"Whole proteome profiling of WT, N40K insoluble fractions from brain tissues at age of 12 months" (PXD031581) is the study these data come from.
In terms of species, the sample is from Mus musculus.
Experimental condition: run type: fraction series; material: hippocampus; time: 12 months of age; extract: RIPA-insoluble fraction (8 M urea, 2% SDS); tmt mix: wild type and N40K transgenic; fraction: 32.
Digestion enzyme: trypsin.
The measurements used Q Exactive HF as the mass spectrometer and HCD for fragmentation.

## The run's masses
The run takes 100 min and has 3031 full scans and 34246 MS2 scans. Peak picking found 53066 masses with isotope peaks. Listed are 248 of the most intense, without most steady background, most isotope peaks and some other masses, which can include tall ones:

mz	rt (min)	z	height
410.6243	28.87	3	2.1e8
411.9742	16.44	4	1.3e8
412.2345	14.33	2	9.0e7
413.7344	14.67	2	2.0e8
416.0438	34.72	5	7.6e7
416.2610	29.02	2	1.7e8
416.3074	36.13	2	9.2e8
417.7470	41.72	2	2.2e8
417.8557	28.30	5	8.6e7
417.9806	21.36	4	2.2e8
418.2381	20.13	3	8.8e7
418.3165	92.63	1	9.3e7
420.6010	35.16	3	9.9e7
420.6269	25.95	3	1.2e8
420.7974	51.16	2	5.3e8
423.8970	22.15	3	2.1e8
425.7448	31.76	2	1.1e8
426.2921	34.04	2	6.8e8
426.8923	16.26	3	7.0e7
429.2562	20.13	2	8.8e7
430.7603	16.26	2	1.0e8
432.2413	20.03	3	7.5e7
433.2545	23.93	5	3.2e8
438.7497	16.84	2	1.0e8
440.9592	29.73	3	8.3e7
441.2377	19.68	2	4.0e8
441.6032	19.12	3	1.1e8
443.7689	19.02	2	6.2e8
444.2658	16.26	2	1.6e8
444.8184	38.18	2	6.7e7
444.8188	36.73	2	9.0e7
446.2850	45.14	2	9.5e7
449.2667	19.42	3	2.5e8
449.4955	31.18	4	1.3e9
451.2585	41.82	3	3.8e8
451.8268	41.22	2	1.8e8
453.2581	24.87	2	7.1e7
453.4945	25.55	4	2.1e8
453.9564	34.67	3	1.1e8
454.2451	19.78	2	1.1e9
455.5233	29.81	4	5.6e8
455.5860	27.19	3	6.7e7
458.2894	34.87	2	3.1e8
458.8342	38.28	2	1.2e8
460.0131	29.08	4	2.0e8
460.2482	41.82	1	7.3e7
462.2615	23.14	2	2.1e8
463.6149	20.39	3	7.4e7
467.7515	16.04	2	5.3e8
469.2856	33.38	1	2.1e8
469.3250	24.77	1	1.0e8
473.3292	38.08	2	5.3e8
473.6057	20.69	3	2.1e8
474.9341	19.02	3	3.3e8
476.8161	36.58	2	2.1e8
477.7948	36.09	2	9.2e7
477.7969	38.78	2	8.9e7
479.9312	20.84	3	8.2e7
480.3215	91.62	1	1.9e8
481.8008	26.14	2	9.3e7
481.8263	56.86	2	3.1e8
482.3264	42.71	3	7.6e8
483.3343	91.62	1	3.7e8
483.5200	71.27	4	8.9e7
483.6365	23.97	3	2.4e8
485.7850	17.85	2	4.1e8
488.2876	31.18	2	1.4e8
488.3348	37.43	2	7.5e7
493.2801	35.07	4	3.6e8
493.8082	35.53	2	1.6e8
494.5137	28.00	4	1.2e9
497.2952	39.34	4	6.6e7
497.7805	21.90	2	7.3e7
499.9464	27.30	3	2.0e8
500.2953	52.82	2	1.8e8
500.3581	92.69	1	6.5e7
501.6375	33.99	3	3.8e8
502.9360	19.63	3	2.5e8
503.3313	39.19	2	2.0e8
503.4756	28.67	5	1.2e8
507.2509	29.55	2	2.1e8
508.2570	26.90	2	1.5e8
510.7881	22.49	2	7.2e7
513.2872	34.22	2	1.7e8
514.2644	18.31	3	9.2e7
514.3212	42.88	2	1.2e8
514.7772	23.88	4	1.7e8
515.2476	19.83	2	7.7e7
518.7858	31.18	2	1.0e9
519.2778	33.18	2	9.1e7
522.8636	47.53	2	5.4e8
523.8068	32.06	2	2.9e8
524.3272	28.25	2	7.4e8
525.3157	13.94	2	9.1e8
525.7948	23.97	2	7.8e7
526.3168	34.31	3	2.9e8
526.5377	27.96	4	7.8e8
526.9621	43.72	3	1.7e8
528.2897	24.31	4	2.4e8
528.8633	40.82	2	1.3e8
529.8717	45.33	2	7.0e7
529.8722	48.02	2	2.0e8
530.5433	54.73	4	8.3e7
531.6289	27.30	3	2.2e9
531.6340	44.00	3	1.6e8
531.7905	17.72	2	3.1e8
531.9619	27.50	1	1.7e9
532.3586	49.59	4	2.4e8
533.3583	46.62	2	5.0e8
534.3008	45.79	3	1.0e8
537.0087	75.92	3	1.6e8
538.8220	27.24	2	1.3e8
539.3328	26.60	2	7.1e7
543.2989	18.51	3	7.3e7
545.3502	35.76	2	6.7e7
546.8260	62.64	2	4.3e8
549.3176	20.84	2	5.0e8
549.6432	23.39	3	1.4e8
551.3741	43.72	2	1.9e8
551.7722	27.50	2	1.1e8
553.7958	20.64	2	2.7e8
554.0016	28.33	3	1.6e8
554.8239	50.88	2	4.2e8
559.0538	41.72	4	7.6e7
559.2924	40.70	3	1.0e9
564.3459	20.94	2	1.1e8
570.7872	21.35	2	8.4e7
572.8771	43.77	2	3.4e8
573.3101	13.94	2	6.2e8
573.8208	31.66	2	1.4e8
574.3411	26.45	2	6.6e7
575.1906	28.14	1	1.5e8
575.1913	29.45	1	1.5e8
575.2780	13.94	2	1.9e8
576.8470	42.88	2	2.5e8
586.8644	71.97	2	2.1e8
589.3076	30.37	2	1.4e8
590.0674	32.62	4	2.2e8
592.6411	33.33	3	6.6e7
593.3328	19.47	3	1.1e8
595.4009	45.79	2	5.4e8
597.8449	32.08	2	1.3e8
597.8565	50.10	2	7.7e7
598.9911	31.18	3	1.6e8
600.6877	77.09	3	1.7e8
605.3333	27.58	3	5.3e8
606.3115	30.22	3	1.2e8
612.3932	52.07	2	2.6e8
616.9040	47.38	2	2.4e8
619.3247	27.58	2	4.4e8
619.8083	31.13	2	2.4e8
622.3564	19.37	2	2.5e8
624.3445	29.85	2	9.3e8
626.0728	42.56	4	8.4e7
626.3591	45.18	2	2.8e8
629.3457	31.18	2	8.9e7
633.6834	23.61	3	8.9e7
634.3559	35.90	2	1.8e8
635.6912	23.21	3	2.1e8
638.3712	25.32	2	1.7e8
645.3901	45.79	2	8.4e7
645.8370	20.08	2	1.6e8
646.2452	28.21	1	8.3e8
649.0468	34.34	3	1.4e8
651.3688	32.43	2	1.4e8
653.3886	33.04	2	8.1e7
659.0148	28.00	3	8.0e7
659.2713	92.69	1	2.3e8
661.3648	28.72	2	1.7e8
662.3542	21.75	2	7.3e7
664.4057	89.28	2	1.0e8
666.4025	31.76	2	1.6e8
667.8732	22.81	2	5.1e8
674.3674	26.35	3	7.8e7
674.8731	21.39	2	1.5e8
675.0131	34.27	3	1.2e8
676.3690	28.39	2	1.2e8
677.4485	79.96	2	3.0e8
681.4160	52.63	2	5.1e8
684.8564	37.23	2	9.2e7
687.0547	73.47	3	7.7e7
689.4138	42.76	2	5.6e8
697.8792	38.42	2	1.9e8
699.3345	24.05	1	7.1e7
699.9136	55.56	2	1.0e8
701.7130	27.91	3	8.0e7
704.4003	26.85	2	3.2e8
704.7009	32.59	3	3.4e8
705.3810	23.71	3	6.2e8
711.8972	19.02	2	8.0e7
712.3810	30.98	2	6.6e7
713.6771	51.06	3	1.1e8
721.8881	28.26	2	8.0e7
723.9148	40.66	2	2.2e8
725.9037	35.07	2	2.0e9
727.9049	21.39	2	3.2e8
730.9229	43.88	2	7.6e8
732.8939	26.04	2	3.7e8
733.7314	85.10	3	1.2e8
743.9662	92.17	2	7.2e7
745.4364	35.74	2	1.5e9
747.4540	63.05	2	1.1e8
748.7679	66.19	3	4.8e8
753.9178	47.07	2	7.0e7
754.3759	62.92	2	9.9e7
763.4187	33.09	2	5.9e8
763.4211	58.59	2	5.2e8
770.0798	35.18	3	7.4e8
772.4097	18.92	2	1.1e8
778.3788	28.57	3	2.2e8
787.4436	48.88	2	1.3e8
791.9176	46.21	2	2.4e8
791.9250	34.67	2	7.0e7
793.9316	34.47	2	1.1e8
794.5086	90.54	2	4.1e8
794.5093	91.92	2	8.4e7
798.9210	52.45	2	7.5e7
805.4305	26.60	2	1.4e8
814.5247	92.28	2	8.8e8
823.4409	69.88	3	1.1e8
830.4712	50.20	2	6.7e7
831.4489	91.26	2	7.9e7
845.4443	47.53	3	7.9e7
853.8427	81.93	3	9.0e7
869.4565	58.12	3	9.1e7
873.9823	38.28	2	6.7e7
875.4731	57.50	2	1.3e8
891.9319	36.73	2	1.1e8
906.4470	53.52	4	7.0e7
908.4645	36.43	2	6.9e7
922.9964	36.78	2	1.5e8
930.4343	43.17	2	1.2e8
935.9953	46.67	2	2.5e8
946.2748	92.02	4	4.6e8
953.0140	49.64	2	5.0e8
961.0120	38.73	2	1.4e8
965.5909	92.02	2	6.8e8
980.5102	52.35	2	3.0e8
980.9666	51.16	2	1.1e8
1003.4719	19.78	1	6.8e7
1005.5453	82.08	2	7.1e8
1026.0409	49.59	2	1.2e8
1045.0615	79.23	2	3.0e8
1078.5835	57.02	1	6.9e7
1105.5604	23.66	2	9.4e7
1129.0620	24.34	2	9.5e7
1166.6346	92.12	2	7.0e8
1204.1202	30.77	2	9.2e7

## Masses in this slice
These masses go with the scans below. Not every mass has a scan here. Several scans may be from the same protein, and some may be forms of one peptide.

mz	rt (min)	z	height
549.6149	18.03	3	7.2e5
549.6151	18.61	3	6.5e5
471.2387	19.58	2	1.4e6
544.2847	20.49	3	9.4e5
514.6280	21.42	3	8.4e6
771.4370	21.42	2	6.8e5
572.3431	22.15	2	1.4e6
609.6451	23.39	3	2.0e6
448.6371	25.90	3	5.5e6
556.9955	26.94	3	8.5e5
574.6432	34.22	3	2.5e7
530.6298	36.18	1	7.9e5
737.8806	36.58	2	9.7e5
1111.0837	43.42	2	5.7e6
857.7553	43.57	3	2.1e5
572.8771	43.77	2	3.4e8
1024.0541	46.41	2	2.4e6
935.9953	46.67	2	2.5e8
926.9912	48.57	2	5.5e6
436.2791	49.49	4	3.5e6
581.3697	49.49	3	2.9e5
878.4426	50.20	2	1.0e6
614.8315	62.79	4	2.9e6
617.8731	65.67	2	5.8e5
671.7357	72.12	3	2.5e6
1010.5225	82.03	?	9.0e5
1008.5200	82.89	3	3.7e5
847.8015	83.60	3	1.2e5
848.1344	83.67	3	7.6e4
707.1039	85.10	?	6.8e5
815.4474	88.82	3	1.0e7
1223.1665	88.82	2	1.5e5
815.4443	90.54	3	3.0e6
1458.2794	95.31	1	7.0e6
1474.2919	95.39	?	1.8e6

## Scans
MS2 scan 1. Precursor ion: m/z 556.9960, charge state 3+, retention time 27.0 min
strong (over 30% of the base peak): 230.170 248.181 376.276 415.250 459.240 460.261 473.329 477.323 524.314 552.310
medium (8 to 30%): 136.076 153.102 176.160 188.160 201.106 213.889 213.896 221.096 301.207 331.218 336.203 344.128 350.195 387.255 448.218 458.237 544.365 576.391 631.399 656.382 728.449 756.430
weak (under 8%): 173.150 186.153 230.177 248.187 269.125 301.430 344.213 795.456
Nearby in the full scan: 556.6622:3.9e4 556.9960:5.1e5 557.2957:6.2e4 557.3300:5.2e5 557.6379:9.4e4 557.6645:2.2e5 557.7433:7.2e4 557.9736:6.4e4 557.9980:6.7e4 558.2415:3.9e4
Possible sequences:
1. (tmt)-TQ(deam)PVREPSAPK(tmt)	99%
Protein: Neural cell adhesion molecule 1 (Ncam1, P13595)
Annotation: {"cleaved tag": 230.170, "y2": 473.329, "y1": 376.276, "b2": 460.261, "y5": 728.449, "b1": 331.218, "b4": 656.382, "y3": 544.365, "y4": 631.399, "b5-NH3": 795.456}

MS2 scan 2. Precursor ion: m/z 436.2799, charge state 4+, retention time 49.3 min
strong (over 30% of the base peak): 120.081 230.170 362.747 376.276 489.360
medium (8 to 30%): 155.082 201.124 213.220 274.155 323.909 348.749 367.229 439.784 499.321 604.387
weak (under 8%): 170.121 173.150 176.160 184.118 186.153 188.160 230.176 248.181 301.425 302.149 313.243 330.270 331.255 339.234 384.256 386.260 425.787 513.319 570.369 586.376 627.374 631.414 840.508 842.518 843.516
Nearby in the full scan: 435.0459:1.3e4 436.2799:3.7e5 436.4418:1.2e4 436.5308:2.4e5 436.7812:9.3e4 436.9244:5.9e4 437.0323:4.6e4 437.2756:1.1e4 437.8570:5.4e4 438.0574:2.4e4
Possible sequences:
1. (tmt)-HK(tmt)PGFLDLK(tmt)	99%
Protein: Talin-2 (Tln2, Q71LX4)
Annotation: {"cleaved tag": 230.170, "y1": 376.276, "Imm-F": 120.081, "y2": 489.360, "b2^2": 362.747, "y3": 604.387, "b4^2": 439.784, "b1": 367.229, "internal PG": 155.082, "b5^2": 513.319, "a1": 339.234, "y3-H2O": 586.376, "b1^2": 184.118, "internal PGF": 302.149, "b7^2": 627.374}

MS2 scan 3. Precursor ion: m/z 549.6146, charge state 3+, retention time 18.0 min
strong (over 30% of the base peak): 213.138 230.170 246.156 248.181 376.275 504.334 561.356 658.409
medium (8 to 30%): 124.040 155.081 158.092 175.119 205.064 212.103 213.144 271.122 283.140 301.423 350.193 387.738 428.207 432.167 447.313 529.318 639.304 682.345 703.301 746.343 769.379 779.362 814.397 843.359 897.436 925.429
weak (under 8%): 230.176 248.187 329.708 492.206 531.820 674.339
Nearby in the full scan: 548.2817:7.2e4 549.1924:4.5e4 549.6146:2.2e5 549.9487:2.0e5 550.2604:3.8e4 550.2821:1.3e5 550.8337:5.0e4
Possible sequences:
1. GM(ox)MRPNASQPGGAK(tmt)	85%
2. GMM(ox)RPNASQPGGAK(tmt)	10%
Protein: IQ motif and SEC7 domain-containing protein 2 (Iqsec2, Q5DU25)
Annotation under the best match: {"y4": 561.356, "y5": 658.409, "cleaved tag": 230.170, "y1": 376.275, "y3": 504.334, "internal PGG": 212.103, "b4-CH4SO": 428.207, "y2": 447.313, "b2": 205.064, "internal PNA": 283.140, "b8-H2O": 843.359, "b6": 703.301, "b6-CH4SO": 639.304, "b9-CH4SO": 925.429, "y5^2": 329.708, "b4": 492.206}

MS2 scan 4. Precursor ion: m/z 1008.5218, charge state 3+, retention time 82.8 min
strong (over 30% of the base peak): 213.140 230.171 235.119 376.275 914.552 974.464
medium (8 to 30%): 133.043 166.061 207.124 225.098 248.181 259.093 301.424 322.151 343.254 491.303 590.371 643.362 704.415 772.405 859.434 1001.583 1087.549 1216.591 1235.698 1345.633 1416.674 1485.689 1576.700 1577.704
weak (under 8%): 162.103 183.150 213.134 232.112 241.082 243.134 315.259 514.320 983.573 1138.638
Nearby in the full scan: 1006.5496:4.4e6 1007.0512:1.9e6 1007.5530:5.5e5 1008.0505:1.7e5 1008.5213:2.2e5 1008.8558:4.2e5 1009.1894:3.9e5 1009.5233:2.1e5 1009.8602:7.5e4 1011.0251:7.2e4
Possible sequences:
1. (tmt)-IGNEESDLEEAC(cam)VLPHSPINVDK(tmt)	99%
Protein: E3 ubiquitin-protein ligase HERC2 (Herc2, Q4U2R1)
Annotation: {"internal PH": 235.119, "b7": 974.464, "cleaved tag": 230.171, "y1": 376.275, "y6": 914.552, "y7": 1001.583, "y2": 491.303, "b8": 1087.549, "y4": 704.415, "b5": 772.405, "b9": 1216.591, "internal PH-CO": 207.124, "b4": 643.362, "b11": 1416.674, "y9": 1235.698, "Imm-C(cam)": 133.043, "b10": 1345.633, "b1": 343.254, "internal PHS": 322.151, "b12 iso1": 1577.704, "internal EE": 259.093, "internal HS": 225.098, "y3": 590.371, "b6": 859.434, "b12": 1576.700, "y8": 1138.638, "b3": 514.320, "a1": 315.259, "internal LE": 243.134, "y7-H2O": 983.573, "internal EE-H2O": 241.082}

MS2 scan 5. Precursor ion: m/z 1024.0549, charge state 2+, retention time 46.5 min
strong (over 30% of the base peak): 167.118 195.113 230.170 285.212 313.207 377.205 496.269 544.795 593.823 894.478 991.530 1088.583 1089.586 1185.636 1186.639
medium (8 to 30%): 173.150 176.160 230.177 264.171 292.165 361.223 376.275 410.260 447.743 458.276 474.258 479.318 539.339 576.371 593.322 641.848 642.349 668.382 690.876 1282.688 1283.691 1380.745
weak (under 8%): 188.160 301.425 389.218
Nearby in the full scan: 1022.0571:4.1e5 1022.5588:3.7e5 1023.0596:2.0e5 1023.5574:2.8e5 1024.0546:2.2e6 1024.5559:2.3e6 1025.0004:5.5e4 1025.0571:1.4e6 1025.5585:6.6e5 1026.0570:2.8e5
Possible sequences:
1. (tmt)-M(ox)PPPPPPPPPEEYK(tmt)	99%
Protein: IQ motif and SEC7 domain-containing protein 2 (Iqsec2, Q5DU25)
Annotation: {"y7 iso1": 1089.586, "cleaved tag": 230.170, "y7": 1088.583, "y6": 991.530, "b1": 377.205, "y8 iso1": 1186.639, "y8": 1185.636, "y5": 894.478, "y7^2": 544.795, "y1": 376.275, "y2": 539.339, "y8^2": 593.322, "b2": 474.258, "y3": 668.382, "b2-CH4SO": 410.260, "internal PPP": 292.165, "y9": 1282.688, "y9^2": 641.848, "internal PPPP": 389.218}

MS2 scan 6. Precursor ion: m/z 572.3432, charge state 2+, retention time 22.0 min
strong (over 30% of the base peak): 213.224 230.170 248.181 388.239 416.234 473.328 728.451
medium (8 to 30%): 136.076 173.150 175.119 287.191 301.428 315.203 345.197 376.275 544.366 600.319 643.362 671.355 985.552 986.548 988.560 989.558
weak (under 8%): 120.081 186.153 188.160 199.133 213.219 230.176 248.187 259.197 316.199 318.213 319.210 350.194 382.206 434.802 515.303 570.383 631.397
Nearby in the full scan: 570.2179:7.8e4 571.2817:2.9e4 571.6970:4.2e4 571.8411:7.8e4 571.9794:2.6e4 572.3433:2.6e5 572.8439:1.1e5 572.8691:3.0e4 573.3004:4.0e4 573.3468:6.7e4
Possible sequences:
1. (tmt)-GEPSAPK(tmt)	99%
Protein: a variant or close relative of Neural cell adhesion molecule 1 (Ncam1, P13595)
Annotation: {"cleaved tag": 230.170, "y2": 473.328, "a2": 388.239, "b2": 416.234, "y5": 728.451, "a5": 643.362, "b1": 287.191, "b4": 600.319, "y1": 376.275, "b5": 671.355, "y3": 544.366, "y4": 631.397, "a1": 259.197, "y4^2": 316.199}

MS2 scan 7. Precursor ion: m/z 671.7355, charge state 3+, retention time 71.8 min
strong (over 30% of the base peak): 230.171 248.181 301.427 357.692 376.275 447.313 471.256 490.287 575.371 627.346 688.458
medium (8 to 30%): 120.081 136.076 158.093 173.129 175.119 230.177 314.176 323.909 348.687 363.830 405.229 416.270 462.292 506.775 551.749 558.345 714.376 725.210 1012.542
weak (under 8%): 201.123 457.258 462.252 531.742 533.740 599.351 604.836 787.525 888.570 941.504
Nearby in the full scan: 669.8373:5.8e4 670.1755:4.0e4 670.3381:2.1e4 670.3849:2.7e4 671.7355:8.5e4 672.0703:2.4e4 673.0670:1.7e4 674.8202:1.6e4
Possible sequences:
1. (tmt)-PYHSLNAITVLQAK(tmt)	99%
Protein: Protein phosphatase 1 regulatory subunit 29 (Elfn2, Q68FM6)
Annotation: {"cleaved tag": 230.171, "y2": 447.313, "y1": 376.275, "b6^2": 471.256, "y3": 575.371, "b4^2": 357.692, "b2": 490.287, "b3": 627.346, "y4": 688.458, "b7^2": 506.775, "b3^2": 314.176, "Imm-Y": 136.076, "b4": 714.376, "internal SL-CO": 173.129, "y3-NH3": 558.345, "b7": 1012.542, "b5-H2O^2": 405.229, "b4-H2O^2": 348.687, "a2": 462.292, "a3": 599.351, "b6-H2O^2": 462.252, "internal SL": 201.123, "y5": 787.525, "b9-H2O^2": 604.836, "b6": 941.504, "y6": 888.570}

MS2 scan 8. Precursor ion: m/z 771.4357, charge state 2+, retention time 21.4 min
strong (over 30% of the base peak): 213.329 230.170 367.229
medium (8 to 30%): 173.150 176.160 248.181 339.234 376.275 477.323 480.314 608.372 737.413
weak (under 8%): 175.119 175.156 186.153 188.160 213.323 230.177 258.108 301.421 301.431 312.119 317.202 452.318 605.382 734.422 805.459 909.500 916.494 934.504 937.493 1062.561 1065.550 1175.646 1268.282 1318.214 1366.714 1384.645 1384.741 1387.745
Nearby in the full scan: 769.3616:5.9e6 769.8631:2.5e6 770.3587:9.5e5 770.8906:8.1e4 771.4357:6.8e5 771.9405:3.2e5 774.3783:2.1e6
Possible sequences:
1. (tmt)-HLQEAEQTK(tmt)	90%
Protein: Importin-9 (Ipo9, Q91YE6)
Annotation: {"cleaved tag": 230.170, "b1": 367.229, "a1": 339.234, "y2": 477.323, "b2": 480.314, "y1": 376.275, "b4": 737.413, "b3": 608.372, "y5": 805.459, "y8": 1175.646, "y4": 734.422, "y7": 1062.561, "y3": 605.382, "a2": 452.318, "b6": 937.493, "b7": 1065.550, "y6-H2O": 916.494, "a6": 909.500, "y6": 934.504}

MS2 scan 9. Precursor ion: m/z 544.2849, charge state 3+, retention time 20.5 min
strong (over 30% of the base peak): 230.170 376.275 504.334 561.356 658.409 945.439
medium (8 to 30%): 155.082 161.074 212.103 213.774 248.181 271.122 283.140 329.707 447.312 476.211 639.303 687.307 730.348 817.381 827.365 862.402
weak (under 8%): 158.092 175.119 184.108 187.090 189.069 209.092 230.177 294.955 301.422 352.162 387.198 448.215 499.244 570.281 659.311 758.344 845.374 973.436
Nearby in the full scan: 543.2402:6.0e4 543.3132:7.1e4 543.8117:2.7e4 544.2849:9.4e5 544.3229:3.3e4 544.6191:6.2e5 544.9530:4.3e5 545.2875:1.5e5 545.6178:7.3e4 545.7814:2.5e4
Compared with scan 3, the neutral mass is about 15.99 Da lighter. The peaks in common include scan 3's y1, y2, y3, y4, y5 and y5^2. Shifted by that mass: that scan's b2 to 189.069, b4 to 476.211, b6 to 687.307.
Possible sequences:
1. GMMRPNASQPGGAK(tmt)	99%
Protein: IQ motif and SEC7 domain-containing protein 2 (Iqsec2, Q5DU25)
Annotation: {"y4": 561.356, "y5": 658.409, "cleaved tag": 230.170, "y1": 376.275, "y3": 504.334, "a9": 945.439, "a7": 730.348, "internal PN": 212.103, "b4": 476.211, "a8": 817.381, "b8-H2O": 827.365, "y2": 447.312, "a2": 161.074, "internal PG": 155.082, "b6": 687.307, "internal PNA": 283.140, "y5^2": 329.707, "b9": 973.436, "b8": 845.374, "internal MRPN": 499.244, "a4": 448.215, "internal PN-CO": 184.108, "a6": 659.311, "b2": 189.069, "b7": 758.344}

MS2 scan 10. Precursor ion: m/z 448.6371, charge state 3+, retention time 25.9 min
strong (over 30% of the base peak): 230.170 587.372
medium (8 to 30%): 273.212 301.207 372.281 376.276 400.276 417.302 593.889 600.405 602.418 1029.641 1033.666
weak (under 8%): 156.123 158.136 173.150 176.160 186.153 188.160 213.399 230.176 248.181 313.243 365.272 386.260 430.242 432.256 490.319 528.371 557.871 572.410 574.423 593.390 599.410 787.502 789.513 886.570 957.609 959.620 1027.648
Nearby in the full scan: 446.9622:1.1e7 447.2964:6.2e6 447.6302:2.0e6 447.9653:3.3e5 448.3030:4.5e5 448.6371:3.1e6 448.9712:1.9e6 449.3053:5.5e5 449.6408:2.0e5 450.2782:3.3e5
Possible sequences: no confident match

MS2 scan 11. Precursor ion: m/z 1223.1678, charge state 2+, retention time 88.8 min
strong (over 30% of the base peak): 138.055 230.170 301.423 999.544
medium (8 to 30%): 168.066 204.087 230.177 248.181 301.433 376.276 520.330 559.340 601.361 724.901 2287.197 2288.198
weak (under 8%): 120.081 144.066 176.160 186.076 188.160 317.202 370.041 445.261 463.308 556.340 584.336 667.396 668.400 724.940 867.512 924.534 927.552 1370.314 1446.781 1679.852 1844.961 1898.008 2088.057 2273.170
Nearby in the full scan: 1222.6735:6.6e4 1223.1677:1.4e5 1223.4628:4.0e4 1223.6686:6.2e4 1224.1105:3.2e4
Possible sequences:
1. (tmt)-SQRPVSN(deam)SSSFLGSLFGSK(tmt) isolated at M+1	90%
Protein: IQ motif and SEC7 domain-containing protein 2 (Iqsec2, Q5DU25)
Annotation: {"cleaved tag": 230.170, "b7": 999.544, "y1": 376.276, "y3": 520.330, "b3": 601.361, "y4 iso1": 668.400, "b3-NH3": 584.336, "y7": 924.534, "y2": 463.308, "y4": 667.396, "b1": 317.202, "y6": 867.512, "Imm-F": 120.081, "b2": 445.261}

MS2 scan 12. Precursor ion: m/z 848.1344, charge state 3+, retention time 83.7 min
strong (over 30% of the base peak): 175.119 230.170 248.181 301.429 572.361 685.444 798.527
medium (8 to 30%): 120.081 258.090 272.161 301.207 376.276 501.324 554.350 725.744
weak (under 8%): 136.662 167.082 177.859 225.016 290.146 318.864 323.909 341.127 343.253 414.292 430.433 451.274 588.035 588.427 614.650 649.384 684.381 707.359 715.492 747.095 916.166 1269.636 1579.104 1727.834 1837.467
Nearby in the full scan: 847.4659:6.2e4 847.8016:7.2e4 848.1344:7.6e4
Possible sequences:
1. (tmt)-ALSALLPC(cam)TVSGNEVNISPGRR isolated at M+2	75%
2. (tmt)-ALSALLPC(cam)TVSGN(deam)EVNISPGRR isolated at M+1	5%
3. (tmt)-ALSALLPC(cam)TVSGNEVN(deam)ISPGRR isolated at M+1	5%
Protein: E3 ubiquitin-protein ligase HERC2 (Herc2, Q4U2R1)
Annotation under the best match: {"cleaved tag": 230.170, "b5": 685.444, "b4": 572.361, "y1": 175.119, "b6": 798.527, "b3": 501.324, "b1": 301.207, "internal LSA": 272.161, "b4-H2O": 554.350, "b2": 414.292}

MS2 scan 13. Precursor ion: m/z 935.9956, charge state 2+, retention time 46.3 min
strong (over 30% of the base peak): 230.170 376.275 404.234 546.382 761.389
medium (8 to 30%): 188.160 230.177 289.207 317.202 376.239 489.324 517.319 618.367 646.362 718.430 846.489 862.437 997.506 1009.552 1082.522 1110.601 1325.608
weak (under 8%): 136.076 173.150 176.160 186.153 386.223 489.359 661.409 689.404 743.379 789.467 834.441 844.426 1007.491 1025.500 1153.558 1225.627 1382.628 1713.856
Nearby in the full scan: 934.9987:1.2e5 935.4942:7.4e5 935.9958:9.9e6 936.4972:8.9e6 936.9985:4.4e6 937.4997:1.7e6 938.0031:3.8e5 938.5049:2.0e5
Possible sequences:
1. (tmt)-SSLEDTYGAGDGLK(tmt)	99%
Protein: IQ motif and SEC7 domain-containing protein 2 (Iqsec2, Q5DU25)
Annotation: {"cleaved tag": 230.170, "y3": 546.382, "b5": 761.389, "y1": 376.275, "b2": 404.234, "b1": 317.202, "b4": 646.362, "b3": 517.319, "y7": 846.489, "b6": 862.437, "y5": 718.430, "a3": 489.324, "b8": 1082.522, "a2": 376.239, "b11": 1325.608, "y9": 1110.601, "a1": 289.207, "a4": 618.367, "y8": 1009.552, "a7": 997.506, "y6": 789.467, "y2": 489.359, "b6-H2O": 844.426, "b7": 1025.500, "b2-H2O": 386.223, "y4": 661.409, "a6": 834.441, "b9": 1153.558, "Imm-Y": 136.076, "b5-H2O": 743.379, "b7-H2O": 1007.491, "b12": 1382.628, "y10": 1225.627}

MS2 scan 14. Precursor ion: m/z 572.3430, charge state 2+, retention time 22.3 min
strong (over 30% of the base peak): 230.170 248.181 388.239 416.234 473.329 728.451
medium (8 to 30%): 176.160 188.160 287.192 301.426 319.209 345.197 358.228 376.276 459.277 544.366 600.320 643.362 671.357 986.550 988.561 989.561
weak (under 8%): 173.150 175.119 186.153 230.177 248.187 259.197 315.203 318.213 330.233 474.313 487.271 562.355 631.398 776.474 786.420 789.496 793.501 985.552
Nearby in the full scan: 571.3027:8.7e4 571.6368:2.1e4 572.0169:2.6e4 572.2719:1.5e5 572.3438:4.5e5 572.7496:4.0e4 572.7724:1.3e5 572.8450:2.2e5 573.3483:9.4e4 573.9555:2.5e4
The same precursor as scan 6 and at about the same time. Recurring here: scan 6's b2, b4, b5, y1, y2, y3, y4 and y5.
Possible sequences:
1. (tmt)-GEPSAPK(tmt)	99%
Protein: a variant or close relative of Neural cell adhesion molecule 1 (Ncam1, P13595)
Annotation: {"cleaved tag": 230.170, "y2": 473.329, "b2": 416.234, "a2": 388.239, "y5": 728.451, "b5": 671.357, "a5": 643.362, "b1": 287.192, "y1": 376.276, "b4": 600.320, "y3": 544.366, "a1": 259.197, "y4": 631.398}

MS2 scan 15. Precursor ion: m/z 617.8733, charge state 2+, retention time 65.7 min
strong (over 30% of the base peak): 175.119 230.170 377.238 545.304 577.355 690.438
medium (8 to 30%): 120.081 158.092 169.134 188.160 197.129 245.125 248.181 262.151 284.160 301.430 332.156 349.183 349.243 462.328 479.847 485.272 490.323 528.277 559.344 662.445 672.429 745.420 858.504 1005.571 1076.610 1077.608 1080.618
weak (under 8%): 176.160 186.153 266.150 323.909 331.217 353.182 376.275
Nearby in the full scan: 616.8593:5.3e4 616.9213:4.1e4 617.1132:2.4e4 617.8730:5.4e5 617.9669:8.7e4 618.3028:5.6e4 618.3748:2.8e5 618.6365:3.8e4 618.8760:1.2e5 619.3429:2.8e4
Possible sequences:
1. (tmt)-FISIPVSSR	99%
Protein: Major facilitator superfamily domain-containing protein 4A (Mfsd4a, Q6PDC8)
Annotation: {"cleaved tag": 230.170, "b3": 577.355, "y1": 175.119, "b4": 690.438, "b1": 377.238, "y5": 545.304, "b2": 490.323, "y5-NH3": 528.277, "internal PV-CO": 169.134, "a1": 349.243, "y1-NH3": 158.092, "y3-NH3": 332.156, "internal PV": 197.129, "internal PVS": 284.160, "y7": 745.420, "b3-H2O": 559.344, "y8": 858.504, "b4-H2O": 672.429, "Imm-F": 120.081, "a4": 662.445, "a2": 462.328, "y2-NH3": 245.125, "y2": 262.151, "y3": 349.183, "internal PVS-H2O": 266.150}

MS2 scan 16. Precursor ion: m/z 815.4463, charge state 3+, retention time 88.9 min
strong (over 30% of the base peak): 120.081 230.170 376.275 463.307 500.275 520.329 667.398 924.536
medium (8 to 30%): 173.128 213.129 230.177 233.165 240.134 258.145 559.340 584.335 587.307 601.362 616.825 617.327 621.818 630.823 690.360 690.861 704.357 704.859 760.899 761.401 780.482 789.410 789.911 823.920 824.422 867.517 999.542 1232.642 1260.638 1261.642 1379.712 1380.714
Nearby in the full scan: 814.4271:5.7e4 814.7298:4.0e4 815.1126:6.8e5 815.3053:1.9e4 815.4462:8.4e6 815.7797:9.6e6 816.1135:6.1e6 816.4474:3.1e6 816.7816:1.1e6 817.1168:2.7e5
Possible sequences:
1. (tmt)-SQRPVSN(deam)SSSFLGSLFGSK(tmt)	95%
Protein: IQ motif and SEC7 domain-containing protein 2 (Iqsec2, Q5DU25)
Annotation: {"y3": 520.329, "Imm-F": 120.081, "y4": 667.398, "cleaved tag": 230.170, "b7^2": 500.275, "y7": 924.536, "y2": 463.307, "y1": 376.275, "b10^2": 630.823, "b11^2 iso1": 704.859, "b3-NH3": 584.335, "b7": 999.542, "b11^2": 704.357, "b10-H2O^2": 621.818, "y14^2": 824.422, "internal LGS-H2O": 240.134, "y5": 780.482, "a10": 1232.642, "b3": 601.362, "y6": 867.517, "b10 iso1": 1261.642, "b12^2 iso1": 761.401, "b13^2": 789.410, "b12^2": 760.899, "internal LGS": 258.145, "b14-H2O^2": 823.920, "b10": 1260.638, "b9^2": 587.307}

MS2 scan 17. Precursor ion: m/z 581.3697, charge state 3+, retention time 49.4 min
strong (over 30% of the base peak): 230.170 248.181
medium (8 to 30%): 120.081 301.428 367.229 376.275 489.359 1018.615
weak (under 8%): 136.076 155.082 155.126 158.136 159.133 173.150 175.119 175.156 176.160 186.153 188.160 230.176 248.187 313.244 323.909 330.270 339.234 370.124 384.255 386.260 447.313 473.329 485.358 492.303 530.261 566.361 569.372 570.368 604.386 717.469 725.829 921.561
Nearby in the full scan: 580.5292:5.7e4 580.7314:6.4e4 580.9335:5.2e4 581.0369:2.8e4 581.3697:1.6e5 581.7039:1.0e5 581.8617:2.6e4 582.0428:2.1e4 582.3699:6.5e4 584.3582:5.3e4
Same neutral mass as scan 2, at another charge and at about the same time. The peaks in common include that scan's b1, y1, y2 and y3.
Possible sequences:
1. (tmt)-HK(tmt)PGFLDLK(tmt)	99%
Protein: Talin-2 (Tln2, Q71LX4)
Annotation: {"cleaved tag": 230.170, "y2": 489.359, "y1": 376.275, "y7": 1018.615, "b1": 367.229, "Imm-F": 120.081, "a1": 339.234, "y3": 604.386, "internal PGFLD": 530.261, "y4": 717.469, "y6": 921.561}

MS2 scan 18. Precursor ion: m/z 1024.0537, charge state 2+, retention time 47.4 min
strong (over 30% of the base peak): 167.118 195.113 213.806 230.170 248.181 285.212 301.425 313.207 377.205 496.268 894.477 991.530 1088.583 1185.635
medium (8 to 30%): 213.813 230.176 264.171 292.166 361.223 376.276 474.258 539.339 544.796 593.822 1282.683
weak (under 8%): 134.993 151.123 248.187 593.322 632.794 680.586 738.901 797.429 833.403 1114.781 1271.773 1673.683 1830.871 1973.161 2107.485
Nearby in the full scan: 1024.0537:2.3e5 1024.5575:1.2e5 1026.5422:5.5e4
The same precursor as scan 5. The peaks in common include that scan's y2, y5, y6, y7, y7^2, y8, y8^2 and y9.
Possible sequences:
1. (tmt)-M(ox)PPPPPPPPPEEYK(tmt)	99%
Protein: IQ motif and SEC7 domain-containing protein 2 (Iqsec2, Q5DU25)
Annotation: {"cleaved tag": 230.170, "y7": 1088.583, "internal PP": 195.113, "y8": 1185.635, "y6": 991.530, "b1": 377.205, "y5": 894.477, "internal PP-CO": 167.118, "y1": 376.276, "y2": 539.339, "y9": 1282.683, "internal PPP": 292.166, "b2": 474.258, "y7^2": 544.796, "y11^2": 738.901, "y8^2": 593.322, "y4": 797.429}

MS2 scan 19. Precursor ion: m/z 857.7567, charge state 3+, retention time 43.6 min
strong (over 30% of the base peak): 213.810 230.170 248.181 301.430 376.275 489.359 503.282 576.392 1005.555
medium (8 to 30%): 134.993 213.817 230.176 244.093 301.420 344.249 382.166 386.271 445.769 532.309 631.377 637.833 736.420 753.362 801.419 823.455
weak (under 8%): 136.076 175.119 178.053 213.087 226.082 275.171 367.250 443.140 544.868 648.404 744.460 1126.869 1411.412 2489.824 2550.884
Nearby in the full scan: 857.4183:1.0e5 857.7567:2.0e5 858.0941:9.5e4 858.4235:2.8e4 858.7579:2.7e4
Possible sequences:
1. (tmt)-RYVLEDGPDDDENSC(cam)SLK(tmt) isolated at M+1	98%
Protein: Tubulin-specific chaperone E (Tbce, Q8CIV8)
Annotation: {"cleaved tag": 230.170, "y1": 376.275, "y3": 576.392, "b6^2": 503.282, "b6": 1005.555, "y2": 489.359, "b3-NH3": 631.377, "b5^2": 445.769, "y5": 823.455, "y4": 736.420, "b1": 386.271, "b9^2": 637.833, "b2-NH3": 532.309, "internal EN": 244.093, "Imm-Y": 136.076, "b2^2": 275.171, "internal PD": 213.087, "b4-NH3": 744.460, "internal PDDD": 443.140, "internal EN-H2O": 226.082, "b3": 648.404}

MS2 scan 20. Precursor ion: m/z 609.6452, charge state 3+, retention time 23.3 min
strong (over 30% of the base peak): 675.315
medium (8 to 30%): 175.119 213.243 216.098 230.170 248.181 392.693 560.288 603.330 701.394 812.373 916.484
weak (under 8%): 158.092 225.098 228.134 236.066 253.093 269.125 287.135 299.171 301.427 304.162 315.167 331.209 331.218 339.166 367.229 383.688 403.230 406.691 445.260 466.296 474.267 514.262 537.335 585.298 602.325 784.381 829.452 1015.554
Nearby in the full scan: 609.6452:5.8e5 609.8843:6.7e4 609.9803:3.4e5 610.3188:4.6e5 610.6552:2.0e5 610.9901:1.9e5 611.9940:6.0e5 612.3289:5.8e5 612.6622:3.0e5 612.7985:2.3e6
Possible sequences:
1. (tmt)-TNDDHVSQVQAVER	99%
Protein: IQ motif and SEC7 domain-containing protein 2 (Iqsec2, Q5DU25)
Annotation: {"b4": 675.315, "y1": 175.119, "y8": 916.484, "b3": 560.288, "cleaved tag": 230.170, "internal SQ": 216.098, "b5": 812.373, "y6": 701.394, "y5": 602.325, "y9": 1015.554, "y7": 829.452, "internal VQA": 299.171, "y4": 474.267, "b5^2": 406.691, "internal DH": 253.093, "y1-NH3": 158.092, "b2": 445.260, "y2-NH3": 287.135, "internal DH-CO": 225.098, "a5": 784.381, "internal QV": 228.134, "internal VSQ": 315.167, "y5-NH3": 585.298, "b1": 331.218, "y2": 304.162, "y3": 403.230}

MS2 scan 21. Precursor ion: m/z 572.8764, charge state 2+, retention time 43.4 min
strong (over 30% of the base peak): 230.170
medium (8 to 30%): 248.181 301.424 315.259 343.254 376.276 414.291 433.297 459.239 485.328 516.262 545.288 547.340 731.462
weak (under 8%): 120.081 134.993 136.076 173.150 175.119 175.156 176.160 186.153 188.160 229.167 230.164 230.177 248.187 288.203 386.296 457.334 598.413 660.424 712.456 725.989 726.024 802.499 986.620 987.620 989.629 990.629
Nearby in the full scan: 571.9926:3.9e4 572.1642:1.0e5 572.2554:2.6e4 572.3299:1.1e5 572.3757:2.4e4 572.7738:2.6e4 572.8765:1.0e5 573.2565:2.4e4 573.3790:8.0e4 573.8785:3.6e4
Possible sequences:
1. (tmt)-LAALNGK(tmt)	99%
Protein: Neural cell adhesion molecule 1 (Ncam1, P13595)
Annotation: {"cleaved tag": 230.170, "b1": 343.254, "b3": 485.328, "b2": 414.291, "a1": 315.259, "y1": 376.276, "y2": 433.297, "y3": 547.340, "y5": 731.462, "y6": 802.499, "a2": 386.296, "b4": 598.413, "y4": 660.424, "a3": 457.334, "b5": 712.456}

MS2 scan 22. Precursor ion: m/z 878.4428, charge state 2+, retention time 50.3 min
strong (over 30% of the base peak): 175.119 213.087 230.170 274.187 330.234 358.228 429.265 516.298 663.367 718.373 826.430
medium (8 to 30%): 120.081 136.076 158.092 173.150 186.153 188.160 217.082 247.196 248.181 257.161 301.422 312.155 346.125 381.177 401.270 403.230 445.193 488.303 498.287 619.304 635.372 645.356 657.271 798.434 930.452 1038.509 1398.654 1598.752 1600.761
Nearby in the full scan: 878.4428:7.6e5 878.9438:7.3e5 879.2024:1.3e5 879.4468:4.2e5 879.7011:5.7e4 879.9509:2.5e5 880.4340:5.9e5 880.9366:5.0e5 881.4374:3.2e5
Possible sequences:
1. (tmt)-QASFYPDVSEEVR	99%
Protein: Talin-2 (Tln2, Q71LX4)
Annotation: {"cleaved tag": 230.170, "y6": 718.373, "b1": 358.228, "y2": 274.187, "y1": 175.119, "a1": 330.234, "b3": 516.298, "b5": 826.430, "b4": 663.367, "internal PD": 213.087, "b2": 429.265, "y8": 930.452, "internal PDV": 312.155, "Imm-Y": 136.076, "y3": 403.230, "y1-NH3": 158.092, "b7": 1038.509, "a5": 798.434, "a4": 635.372, "y2-NH3": 257.161, "internal SEE": 346.125, "y12": 1398.654, "internal SE": 217.082, "internal PDVSEE": 657.271, "b4-H2O": 645.356, "b3-H2O": 498.287, "a2": 401.270, "internal VSEE": 445.193, "y5": 619.304, "Imm-F": 120.081, "a3": 488.303}

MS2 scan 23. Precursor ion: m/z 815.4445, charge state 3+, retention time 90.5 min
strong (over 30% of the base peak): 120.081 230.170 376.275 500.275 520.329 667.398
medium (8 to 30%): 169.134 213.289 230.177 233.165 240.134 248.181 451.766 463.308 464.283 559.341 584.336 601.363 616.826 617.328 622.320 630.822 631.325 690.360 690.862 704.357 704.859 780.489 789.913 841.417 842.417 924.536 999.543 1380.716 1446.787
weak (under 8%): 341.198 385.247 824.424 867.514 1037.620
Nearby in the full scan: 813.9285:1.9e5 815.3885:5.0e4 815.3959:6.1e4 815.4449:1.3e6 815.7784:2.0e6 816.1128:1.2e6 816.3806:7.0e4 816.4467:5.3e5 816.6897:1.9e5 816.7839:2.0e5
Same precursor as scan 16, but 2 min later. Shared peaks include that scan's y1, y2, y3, y4, y5, y6, y7 and y14^2.
Possible sequences:
1. (tmt)-SQRPVSN(deam)SSSFLGSLFGSK(tmt)	98%
Protein: IQ motif and SEC7 domain-containing protein 2 (Iqsec2, Q5DU25)
Annotation: {"b7^2": 500.275, "y3": 520.329, "cleaved tag": 230.170, "y4": 667.398, "Imm-F": 120.081, "y1": 376.275, "b3-NH3": 584.336, "b7": 999.543, "y7": 924.536, "y2": 463.308, "y5": 780.489, "b11^2 iso1": 704.859, "b10^2 iso1": 631.325, "b3": 601.363, "b11^2": 704.357, "b10^2": 630.822, "y14^2": 824.424, "y8": 1037.620, "b4-NH3^2": 341.198, "y6": 867.514}

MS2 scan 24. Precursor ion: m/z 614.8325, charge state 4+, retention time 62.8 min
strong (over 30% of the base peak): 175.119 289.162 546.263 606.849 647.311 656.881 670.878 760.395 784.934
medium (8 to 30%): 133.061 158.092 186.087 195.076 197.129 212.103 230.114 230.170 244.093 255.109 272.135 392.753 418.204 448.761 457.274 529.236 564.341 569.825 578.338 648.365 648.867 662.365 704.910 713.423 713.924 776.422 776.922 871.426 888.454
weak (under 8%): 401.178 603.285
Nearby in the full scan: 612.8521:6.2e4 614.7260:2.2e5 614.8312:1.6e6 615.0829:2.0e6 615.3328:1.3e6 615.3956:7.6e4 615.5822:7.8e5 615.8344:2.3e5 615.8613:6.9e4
Possible sequences:
1. (tmt)-RRIEELEGQLDQLTQENR	99%
Protein: IQ motif and SEC7 domain-containing protein 2 (Iqsec2, Q5DU25)
Annotation: {"y5": 647.311, "b9^2": 670.878, "y2": 289.162, "b11^2": 784.934, "y4": 546.263, "b8^2": 606.849, "y1": 175.119, "y6": 760.395, "b7^2": 578.338, "y3": 418.204, "y2-NH3": 272.135, "b5^2": 457.274, "b9-NH3^2": 662.365, "internal TQ": 230.114, "y4-NH3": 529.236, "b11-NH3^2 iso1": 776.922, "b11-NH3^2": 776.422, "y7-NH3": 871.426, "y7": 888.454, "y1-NH3": 158.092, "b4^2": 392.753, "internal DQ": 244.093, "b7-NH3^2": 569.825, "cleaved tag": 230.170, "b5-NH3^2": 448.761, "internal TQ-H2O": 212.103, "internal GQ": 186.087, "y3-NH3": 401.178}

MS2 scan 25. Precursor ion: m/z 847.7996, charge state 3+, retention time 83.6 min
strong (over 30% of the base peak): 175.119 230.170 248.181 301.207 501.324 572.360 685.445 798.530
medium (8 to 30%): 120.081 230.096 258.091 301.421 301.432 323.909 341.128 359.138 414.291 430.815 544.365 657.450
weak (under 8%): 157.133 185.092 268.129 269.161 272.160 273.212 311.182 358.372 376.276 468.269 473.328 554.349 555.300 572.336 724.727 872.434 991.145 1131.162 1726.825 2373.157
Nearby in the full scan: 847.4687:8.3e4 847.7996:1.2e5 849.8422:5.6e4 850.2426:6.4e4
Possible sequences:
1. (tmt)-ALSALLPC(cam)TVSGN(deam)EVNISPGRR	45%
2. (tmt)-ALSALLPC(cam)TVSGNEVN(deam)ISPGRR	35%
3. (tmt)-ALSALLPC(cam)TVSGNEVNISPGRR isolated at M+1	10%
Protein: E3 ubiquitin-protein ligase HERC2 (Herc2, Q4U2R1)
Annotation under the best match: {"b5": 685.445, "b4": 572.360, "cleaved tag": 230.170, "b6": 798.530, "b3": 501.324, "y1": 175.119, "b1": 301.207, "internal PC(cam)": 258.091, "b2": 414.291, "internal PC(cam)T-H2O": 341.128, "a5": 657.450, "internal PC(cam)-CO": 230.096, "internal PC(cam)T": 359.138, "a4": 544.365, "b4-H2O": 554.349, "a1": 273.212, "y16-NH3": 1726.825, "a3": 473.328, "y16^2": 872.434, "internal LSA": 272.160, "y4-NH3": 468.269, "y5-NH3": 555.300, "internal PGR": 311.182, "internal SP": 185.092}

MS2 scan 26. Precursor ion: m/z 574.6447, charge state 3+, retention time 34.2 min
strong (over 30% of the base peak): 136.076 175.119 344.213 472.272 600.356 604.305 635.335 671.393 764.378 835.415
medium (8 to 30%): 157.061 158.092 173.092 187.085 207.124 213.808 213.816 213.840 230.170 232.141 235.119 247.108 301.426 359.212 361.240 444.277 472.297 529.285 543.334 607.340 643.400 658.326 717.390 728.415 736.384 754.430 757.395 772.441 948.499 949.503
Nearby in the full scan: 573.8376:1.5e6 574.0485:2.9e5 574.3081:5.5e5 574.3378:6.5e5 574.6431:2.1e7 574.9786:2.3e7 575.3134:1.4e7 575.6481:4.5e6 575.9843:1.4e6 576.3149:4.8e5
Possible sequences:
1. (tmt)-NQYEALVETNRR	99%
Annotation: {"b2": 472.272, "Imm-Y": 136.076, "y1": 175.119, "b4": 764.378, "b3": 635.335, "b5": 835.415, "b1": 344.213, "cleaved tag": 230.170, "y5-NH3": 658.326, "a2": 444.277, "y1-NH3": 158.092, "y6-NH3": 757.395, "y4-NH3": 529.285, "a3": 607.340, "b6 iso1": 949.503, "a4": 736.384, "b6": 948.499}
Probably co-isolated: (tmt)-EIAGATPHITAAEGR, charge 3, m/z 574.98; its peaks: y2 232.141, b2 472.297, b3 543.334, b4 600.356, y6 604.305, b5 671.393, y7 717.390, b6 772.441

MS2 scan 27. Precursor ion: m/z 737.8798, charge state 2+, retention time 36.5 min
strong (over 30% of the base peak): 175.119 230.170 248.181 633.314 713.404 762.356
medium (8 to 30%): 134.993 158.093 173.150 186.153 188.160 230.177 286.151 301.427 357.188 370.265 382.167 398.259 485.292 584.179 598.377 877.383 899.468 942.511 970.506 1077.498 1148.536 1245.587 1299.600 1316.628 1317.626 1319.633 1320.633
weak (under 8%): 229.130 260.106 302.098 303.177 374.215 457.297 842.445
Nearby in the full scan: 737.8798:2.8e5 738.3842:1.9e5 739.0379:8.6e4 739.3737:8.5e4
Possible sequences:
1. (tmt)-PASLDEGAMAGAR	99%
Protein: IQ motif and SEC7 domain-containing protein 2 (Iqsec2, Q5DU25)
Annotation: {"cleaved tag": 230.170, "y8": 762.356, "y1": 175.119, "b5": 713.404, "y7": 633.314, "y1-NH3": 158.093, "b8": 970.506, "b7": 899.468, "b3": 485.292, "a2": 370.265, "y3-NH3": 286.151, "b2": 398.259, "y11": 1077.498, "y12": 1148.536, "y4-NH3": 357.188, "b4": 598.377, "y9": 877.383, "a8": 942.511, "internal GAM": 260.106, "b6": 842.445, "y2-NH3": 229.130, "y4": 374.215, "internal DEG": 302.098, "a3": 457.297, "y3": 303.177}

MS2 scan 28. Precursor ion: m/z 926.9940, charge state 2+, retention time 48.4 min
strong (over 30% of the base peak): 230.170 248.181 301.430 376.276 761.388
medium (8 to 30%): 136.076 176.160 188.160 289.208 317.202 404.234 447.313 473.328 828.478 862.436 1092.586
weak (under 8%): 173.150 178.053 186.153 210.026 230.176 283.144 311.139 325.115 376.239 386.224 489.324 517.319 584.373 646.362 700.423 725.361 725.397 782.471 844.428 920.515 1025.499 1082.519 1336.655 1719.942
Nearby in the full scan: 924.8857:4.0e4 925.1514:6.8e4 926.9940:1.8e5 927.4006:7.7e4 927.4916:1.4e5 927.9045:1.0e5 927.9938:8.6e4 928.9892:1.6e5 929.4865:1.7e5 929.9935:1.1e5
Against scan 13, this peptide measures about 18.00 Da lighter. The peaks in common include that scan's b2, b3, b4, b5, b6, b7, b8 and y1. Moved by the same mass: that scan's y5 to 700.423, y7 to 828.478, y9 to 1092.586.
Possible sequences:
1. (tmt)-SSLEDTYGAGD(-h2o)GLK(tmt)	85%
Protein: IQ motif and SEC7 domain-containing protein 2 (Iqsec2, Q5DU25)
Annotation: {"cleaved tag": 230.170, "b5": 761.388, "y1": 376.276, "y7": 828.478, "b2": 404.234, "Imm-Y": 136.076, "y9": 1092.586, "a1": 289.208, "b1": 317.202, "b6": 862.436, "y5": 700.423, "y11": 1336.655, "b4": 646.362, "b3": 517.319, "a2": 376.239, "a3": 489.324, "b7": 1025.499, "b2-H2O": 386.224, "b6-H2O": 844.428, "b8": 1082.519}

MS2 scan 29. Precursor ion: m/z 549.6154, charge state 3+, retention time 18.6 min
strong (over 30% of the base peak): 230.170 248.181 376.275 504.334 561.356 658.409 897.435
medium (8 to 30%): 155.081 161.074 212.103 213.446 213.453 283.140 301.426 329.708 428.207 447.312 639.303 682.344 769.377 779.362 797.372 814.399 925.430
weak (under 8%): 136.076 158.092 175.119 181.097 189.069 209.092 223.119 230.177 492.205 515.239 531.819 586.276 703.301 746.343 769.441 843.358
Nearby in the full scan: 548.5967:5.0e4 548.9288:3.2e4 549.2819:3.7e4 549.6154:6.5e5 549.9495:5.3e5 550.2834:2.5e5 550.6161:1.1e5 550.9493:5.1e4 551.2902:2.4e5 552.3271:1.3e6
Same precursor as scan 3. A modification may sit on another residue here, which would move the fragments between the two sites. Shared peaks include scan 3's b4, b6, y1, y2, y3, y4, y5 and y5^2.
Possible sequences:
1. GMM(ox)RPNASQPGGAK(tmt)	85%
2. GM(ox)MRPNASQPGGAK(tmt)	10%
Protein: IQ motif and SEC7 domain-containing protein 2 (Iqsec2, Q5DU25)
Annotation under the best match: {"y4": 561.356, "y5": 658.409, "y1": 376.275, "cleaved tag": 230.170, "y3": 504.334, "y2": 447.312, "internal PN": 212.103, "internal PG": 155.081, "b4-CH4SO": 428.207, "a2": 161.074, "b9-CH4SO": 925.430, "b8-CH4SO": 797.372, "y5^2": 329.708, "b6-CH4SO": 639.303, "internal PNA": 283.140, "b2": 189.069, "internal M(ox)RPN": 515.239, "b6": 703.301, "b8-H2O": 843.358, "b4": 492.205, "y6-NH3": 769.441}

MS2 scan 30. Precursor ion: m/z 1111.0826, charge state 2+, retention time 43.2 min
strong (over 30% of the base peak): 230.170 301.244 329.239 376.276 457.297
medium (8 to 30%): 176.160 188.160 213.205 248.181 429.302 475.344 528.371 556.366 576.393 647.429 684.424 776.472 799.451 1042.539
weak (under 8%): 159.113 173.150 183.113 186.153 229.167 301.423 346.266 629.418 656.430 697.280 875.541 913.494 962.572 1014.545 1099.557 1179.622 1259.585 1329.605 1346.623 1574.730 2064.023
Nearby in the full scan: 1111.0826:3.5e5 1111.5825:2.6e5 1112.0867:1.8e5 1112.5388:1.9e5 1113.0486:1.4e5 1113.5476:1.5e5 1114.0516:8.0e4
Possible sequences:
1. (tmt)-VQVQDNEGC(cam)SVEATVK(tmt)	99%
Protein: Filamin-A (Flna, Q8BTM8)
Annotation: {"cleaved tag": 230.170, "b2": 457.297, "y1": 376.276, "b1": 329.239, "a1": 301.244, "b5": 799.451, "y4": 647.429, "b3": 556.366, "y2": 475.344, "b4": 684.424, "y3": 576.393, "a3": 528.371, "y5": 776.472, "b7": 1042.539, "a2": 429.302, "y9": 1179.622, "b6": 913.494, "y7": 962.572, "b8": 1099.557, "a7": 1014.545, "b12": 1574.730, "b10": 1346.623, "a4": 656.430, "y4-H2O": 629.418, "y6": 875.541, "b10-NH3": 1329.605, "b9": 1259.585}

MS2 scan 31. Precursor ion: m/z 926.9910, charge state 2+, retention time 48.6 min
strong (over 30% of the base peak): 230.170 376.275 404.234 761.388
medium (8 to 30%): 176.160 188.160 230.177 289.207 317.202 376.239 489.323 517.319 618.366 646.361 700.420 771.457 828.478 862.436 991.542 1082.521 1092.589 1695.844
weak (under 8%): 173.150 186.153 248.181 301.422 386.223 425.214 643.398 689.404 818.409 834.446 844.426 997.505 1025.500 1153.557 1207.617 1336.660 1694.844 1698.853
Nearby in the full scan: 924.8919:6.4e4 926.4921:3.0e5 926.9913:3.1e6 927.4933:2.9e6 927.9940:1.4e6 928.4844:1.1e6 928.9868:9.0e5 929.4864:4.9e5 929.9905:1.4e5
The same precursor as scan 28 and at about the same time. Recurring here: scan 28's b6, b7, b8, y1, y5, y7, y9 and y11.
Possible sequences:
1. (tmt)-SSLEDTYGAGD(-h2o)GLK(tmt)	85%
Protein: IQ motif and SEC7 domain-containing protein 2 (Iqsec2, Q5DU25)
Annotation: {"cleaved tag": 230.170, "b5": 761.388, "b2": 404.234, "y1": 376.275, "y7": 828.478, "b1": 317.202, "y5": 700.420, "b4": 646.361, "y9": 1092.589, "b3": 517.319, "a3": 489.323, "b6": 862.436, "y8": 991.542, "b8": 1082.521, "a2": 376.239, "a1": 289.207, "y6": 771.457, "a4": 618.366, "y10": 1207.617, "a7": 997.505, "b7": 1025.500, "b2-H2O": 386.223, "b6-H2O": 844.426, "b9": 1153.557, "a6": 834.446, "y4": 643.398, "y11": 1336.660}

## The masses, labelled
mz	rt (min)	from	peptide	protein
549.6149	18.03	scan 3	GM(ox)MRPNASQPGGAK(tmt) (site uncertain)	Iqsec2
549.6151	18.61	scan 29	GMM(ox)RPNASQPGGAK(tmt) (site uncertain)	Iqsec2
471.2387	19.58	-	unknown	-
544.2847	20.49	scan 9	GMMRPNASQPGGAK(tmt)	Iqsec2
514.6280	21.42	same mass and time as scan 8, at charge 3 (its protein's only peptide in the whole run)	(tmt)-HLQEAEQTK(tmt)	Ipo9 (rests on one peptide)
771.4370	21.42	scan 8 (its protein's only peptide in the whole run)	(tmt)-HLQEAEQTK(tmt)	Ipo9 (rests on one peptide)
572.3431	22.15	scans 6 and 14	(tmt)-GEPSAPK(tmt)	a variant or close relative of Ncam1
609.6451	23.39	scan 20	(tmt)-TNDDHVSQVQAVER	Iqsec2
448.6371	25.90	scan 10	unknown	-
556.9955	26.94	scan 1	(tmt)-TQ(deam)PVREPSAPK(tmt)	Ncam1
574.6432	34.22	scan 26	(tmt)-NQYEALVETNRR	-
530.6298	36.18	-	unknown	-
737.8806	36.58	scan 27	(tmt)-PASLDEGAMAGAR	Iqsec2
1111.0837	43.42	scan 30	(tmt)-VQVQDNEGC(cam)SVEATVK(tmt)	Flna
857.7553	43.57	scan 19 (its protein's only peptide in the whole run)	(tmt)-RYVLEDGPDDDENSC(cam)SLK(tmt) isolated at M+1	Tbce (rests on one peptide)
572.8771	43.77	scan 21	(tmt)-LAALNGK(tmt)	Ncam1
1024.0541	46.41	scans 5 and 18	(tmt)-M(ox)PPPPPPPPPEEYK(tmt)	Iqsec2
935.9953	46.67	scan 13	(tmt)-SSLEDTYGAGDGLK(tmt)	Iqsec2
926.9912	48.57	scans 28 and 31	(tmt)-SSLEDTYGAGD(-h2o)GLK(tmt)	Iqsec2
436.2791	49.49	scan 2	(tmt)-HK(tmt)PGFLDLK(tmt)	Tln2
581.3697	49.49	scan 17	(tmt)-HK(tmt)PGFLDLK(tmt)	Tln2
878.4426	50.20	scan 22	(tmt)-QASFYPDVSEEVR	Tln2
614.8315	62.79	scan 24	(tmt)-RRIEELEGQLDQLTQENR	Iqsec2
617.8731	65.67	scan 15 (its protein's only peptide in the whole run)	(tmt)-FISIPVSSR	Mfsd4a (rests on one peptide)
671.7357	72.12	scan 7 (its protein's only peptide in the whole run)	(tmt)-PYHSLNAITVLQAK(tmt)	Elfn2 (rests on one peptide)
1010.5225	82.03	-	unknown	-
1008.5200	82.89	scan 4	(tmt)-IGNEESDLEEAC(cam)VLPHSPINVDK(tmt)	Herc2
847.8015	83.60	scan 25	(tmt)-ALSALLPC(cam)TVSGN(deam)EVNISPGRR (uncertain)	Herc2
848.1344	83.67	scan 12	(tmt)-ALSALLPC(cam)TVSGNEVNISPGRR isolated at M+2 (uncertain)	Herc2
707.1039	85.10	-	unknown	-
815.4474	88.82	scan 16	(tmt)-SQRPVSN(deam)SSSFLGSLFGSK(tmt)	Iqsec2
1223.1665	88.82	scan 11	(tmt)-SQRPVSN(deam)SSSFLGSLFGSK(tmt) isolated at M+1	Iqsec2
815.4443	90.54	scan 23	(tmt)-SQRPVSN(deam)SSSFLGSLFGSK(tmt)	Iqsec2
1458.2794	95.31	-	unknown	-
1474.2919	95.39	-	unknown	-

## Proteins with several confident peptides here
- Scans 1, 6, 14 and 21: 3 peptides of Neural cell adhesion molecule 1 (Ncam1, P13595) or of its close relatives.
- Scans 2, 17 and 22: 2 peptides of Talin-2 (Tln2, Q71LX4). These scans cover residues 257-265 and 2133-2145 of its 2375 residues.
- Scans 3, 5, 9, 11, 13, 16, 18, 20, 23, 24, 27, 28, 29 and 31: 7 peptides of IQ motif and SEC7 domain-containing protein 2 (Iqsec2, Q5DU25). These scans cover residues 42-59, 400-412, 933-946, 1090-1103, 1113-1126 and 1170-1202 of its 1478 residues.
- Scans 4, 12 and 25: 2 peptides of E3 ubiquitin-protein ligase HERC2 (Herc2, Q4U2R1). These scans cover residues 908-929 and 1573-1595 of its 4836 residues.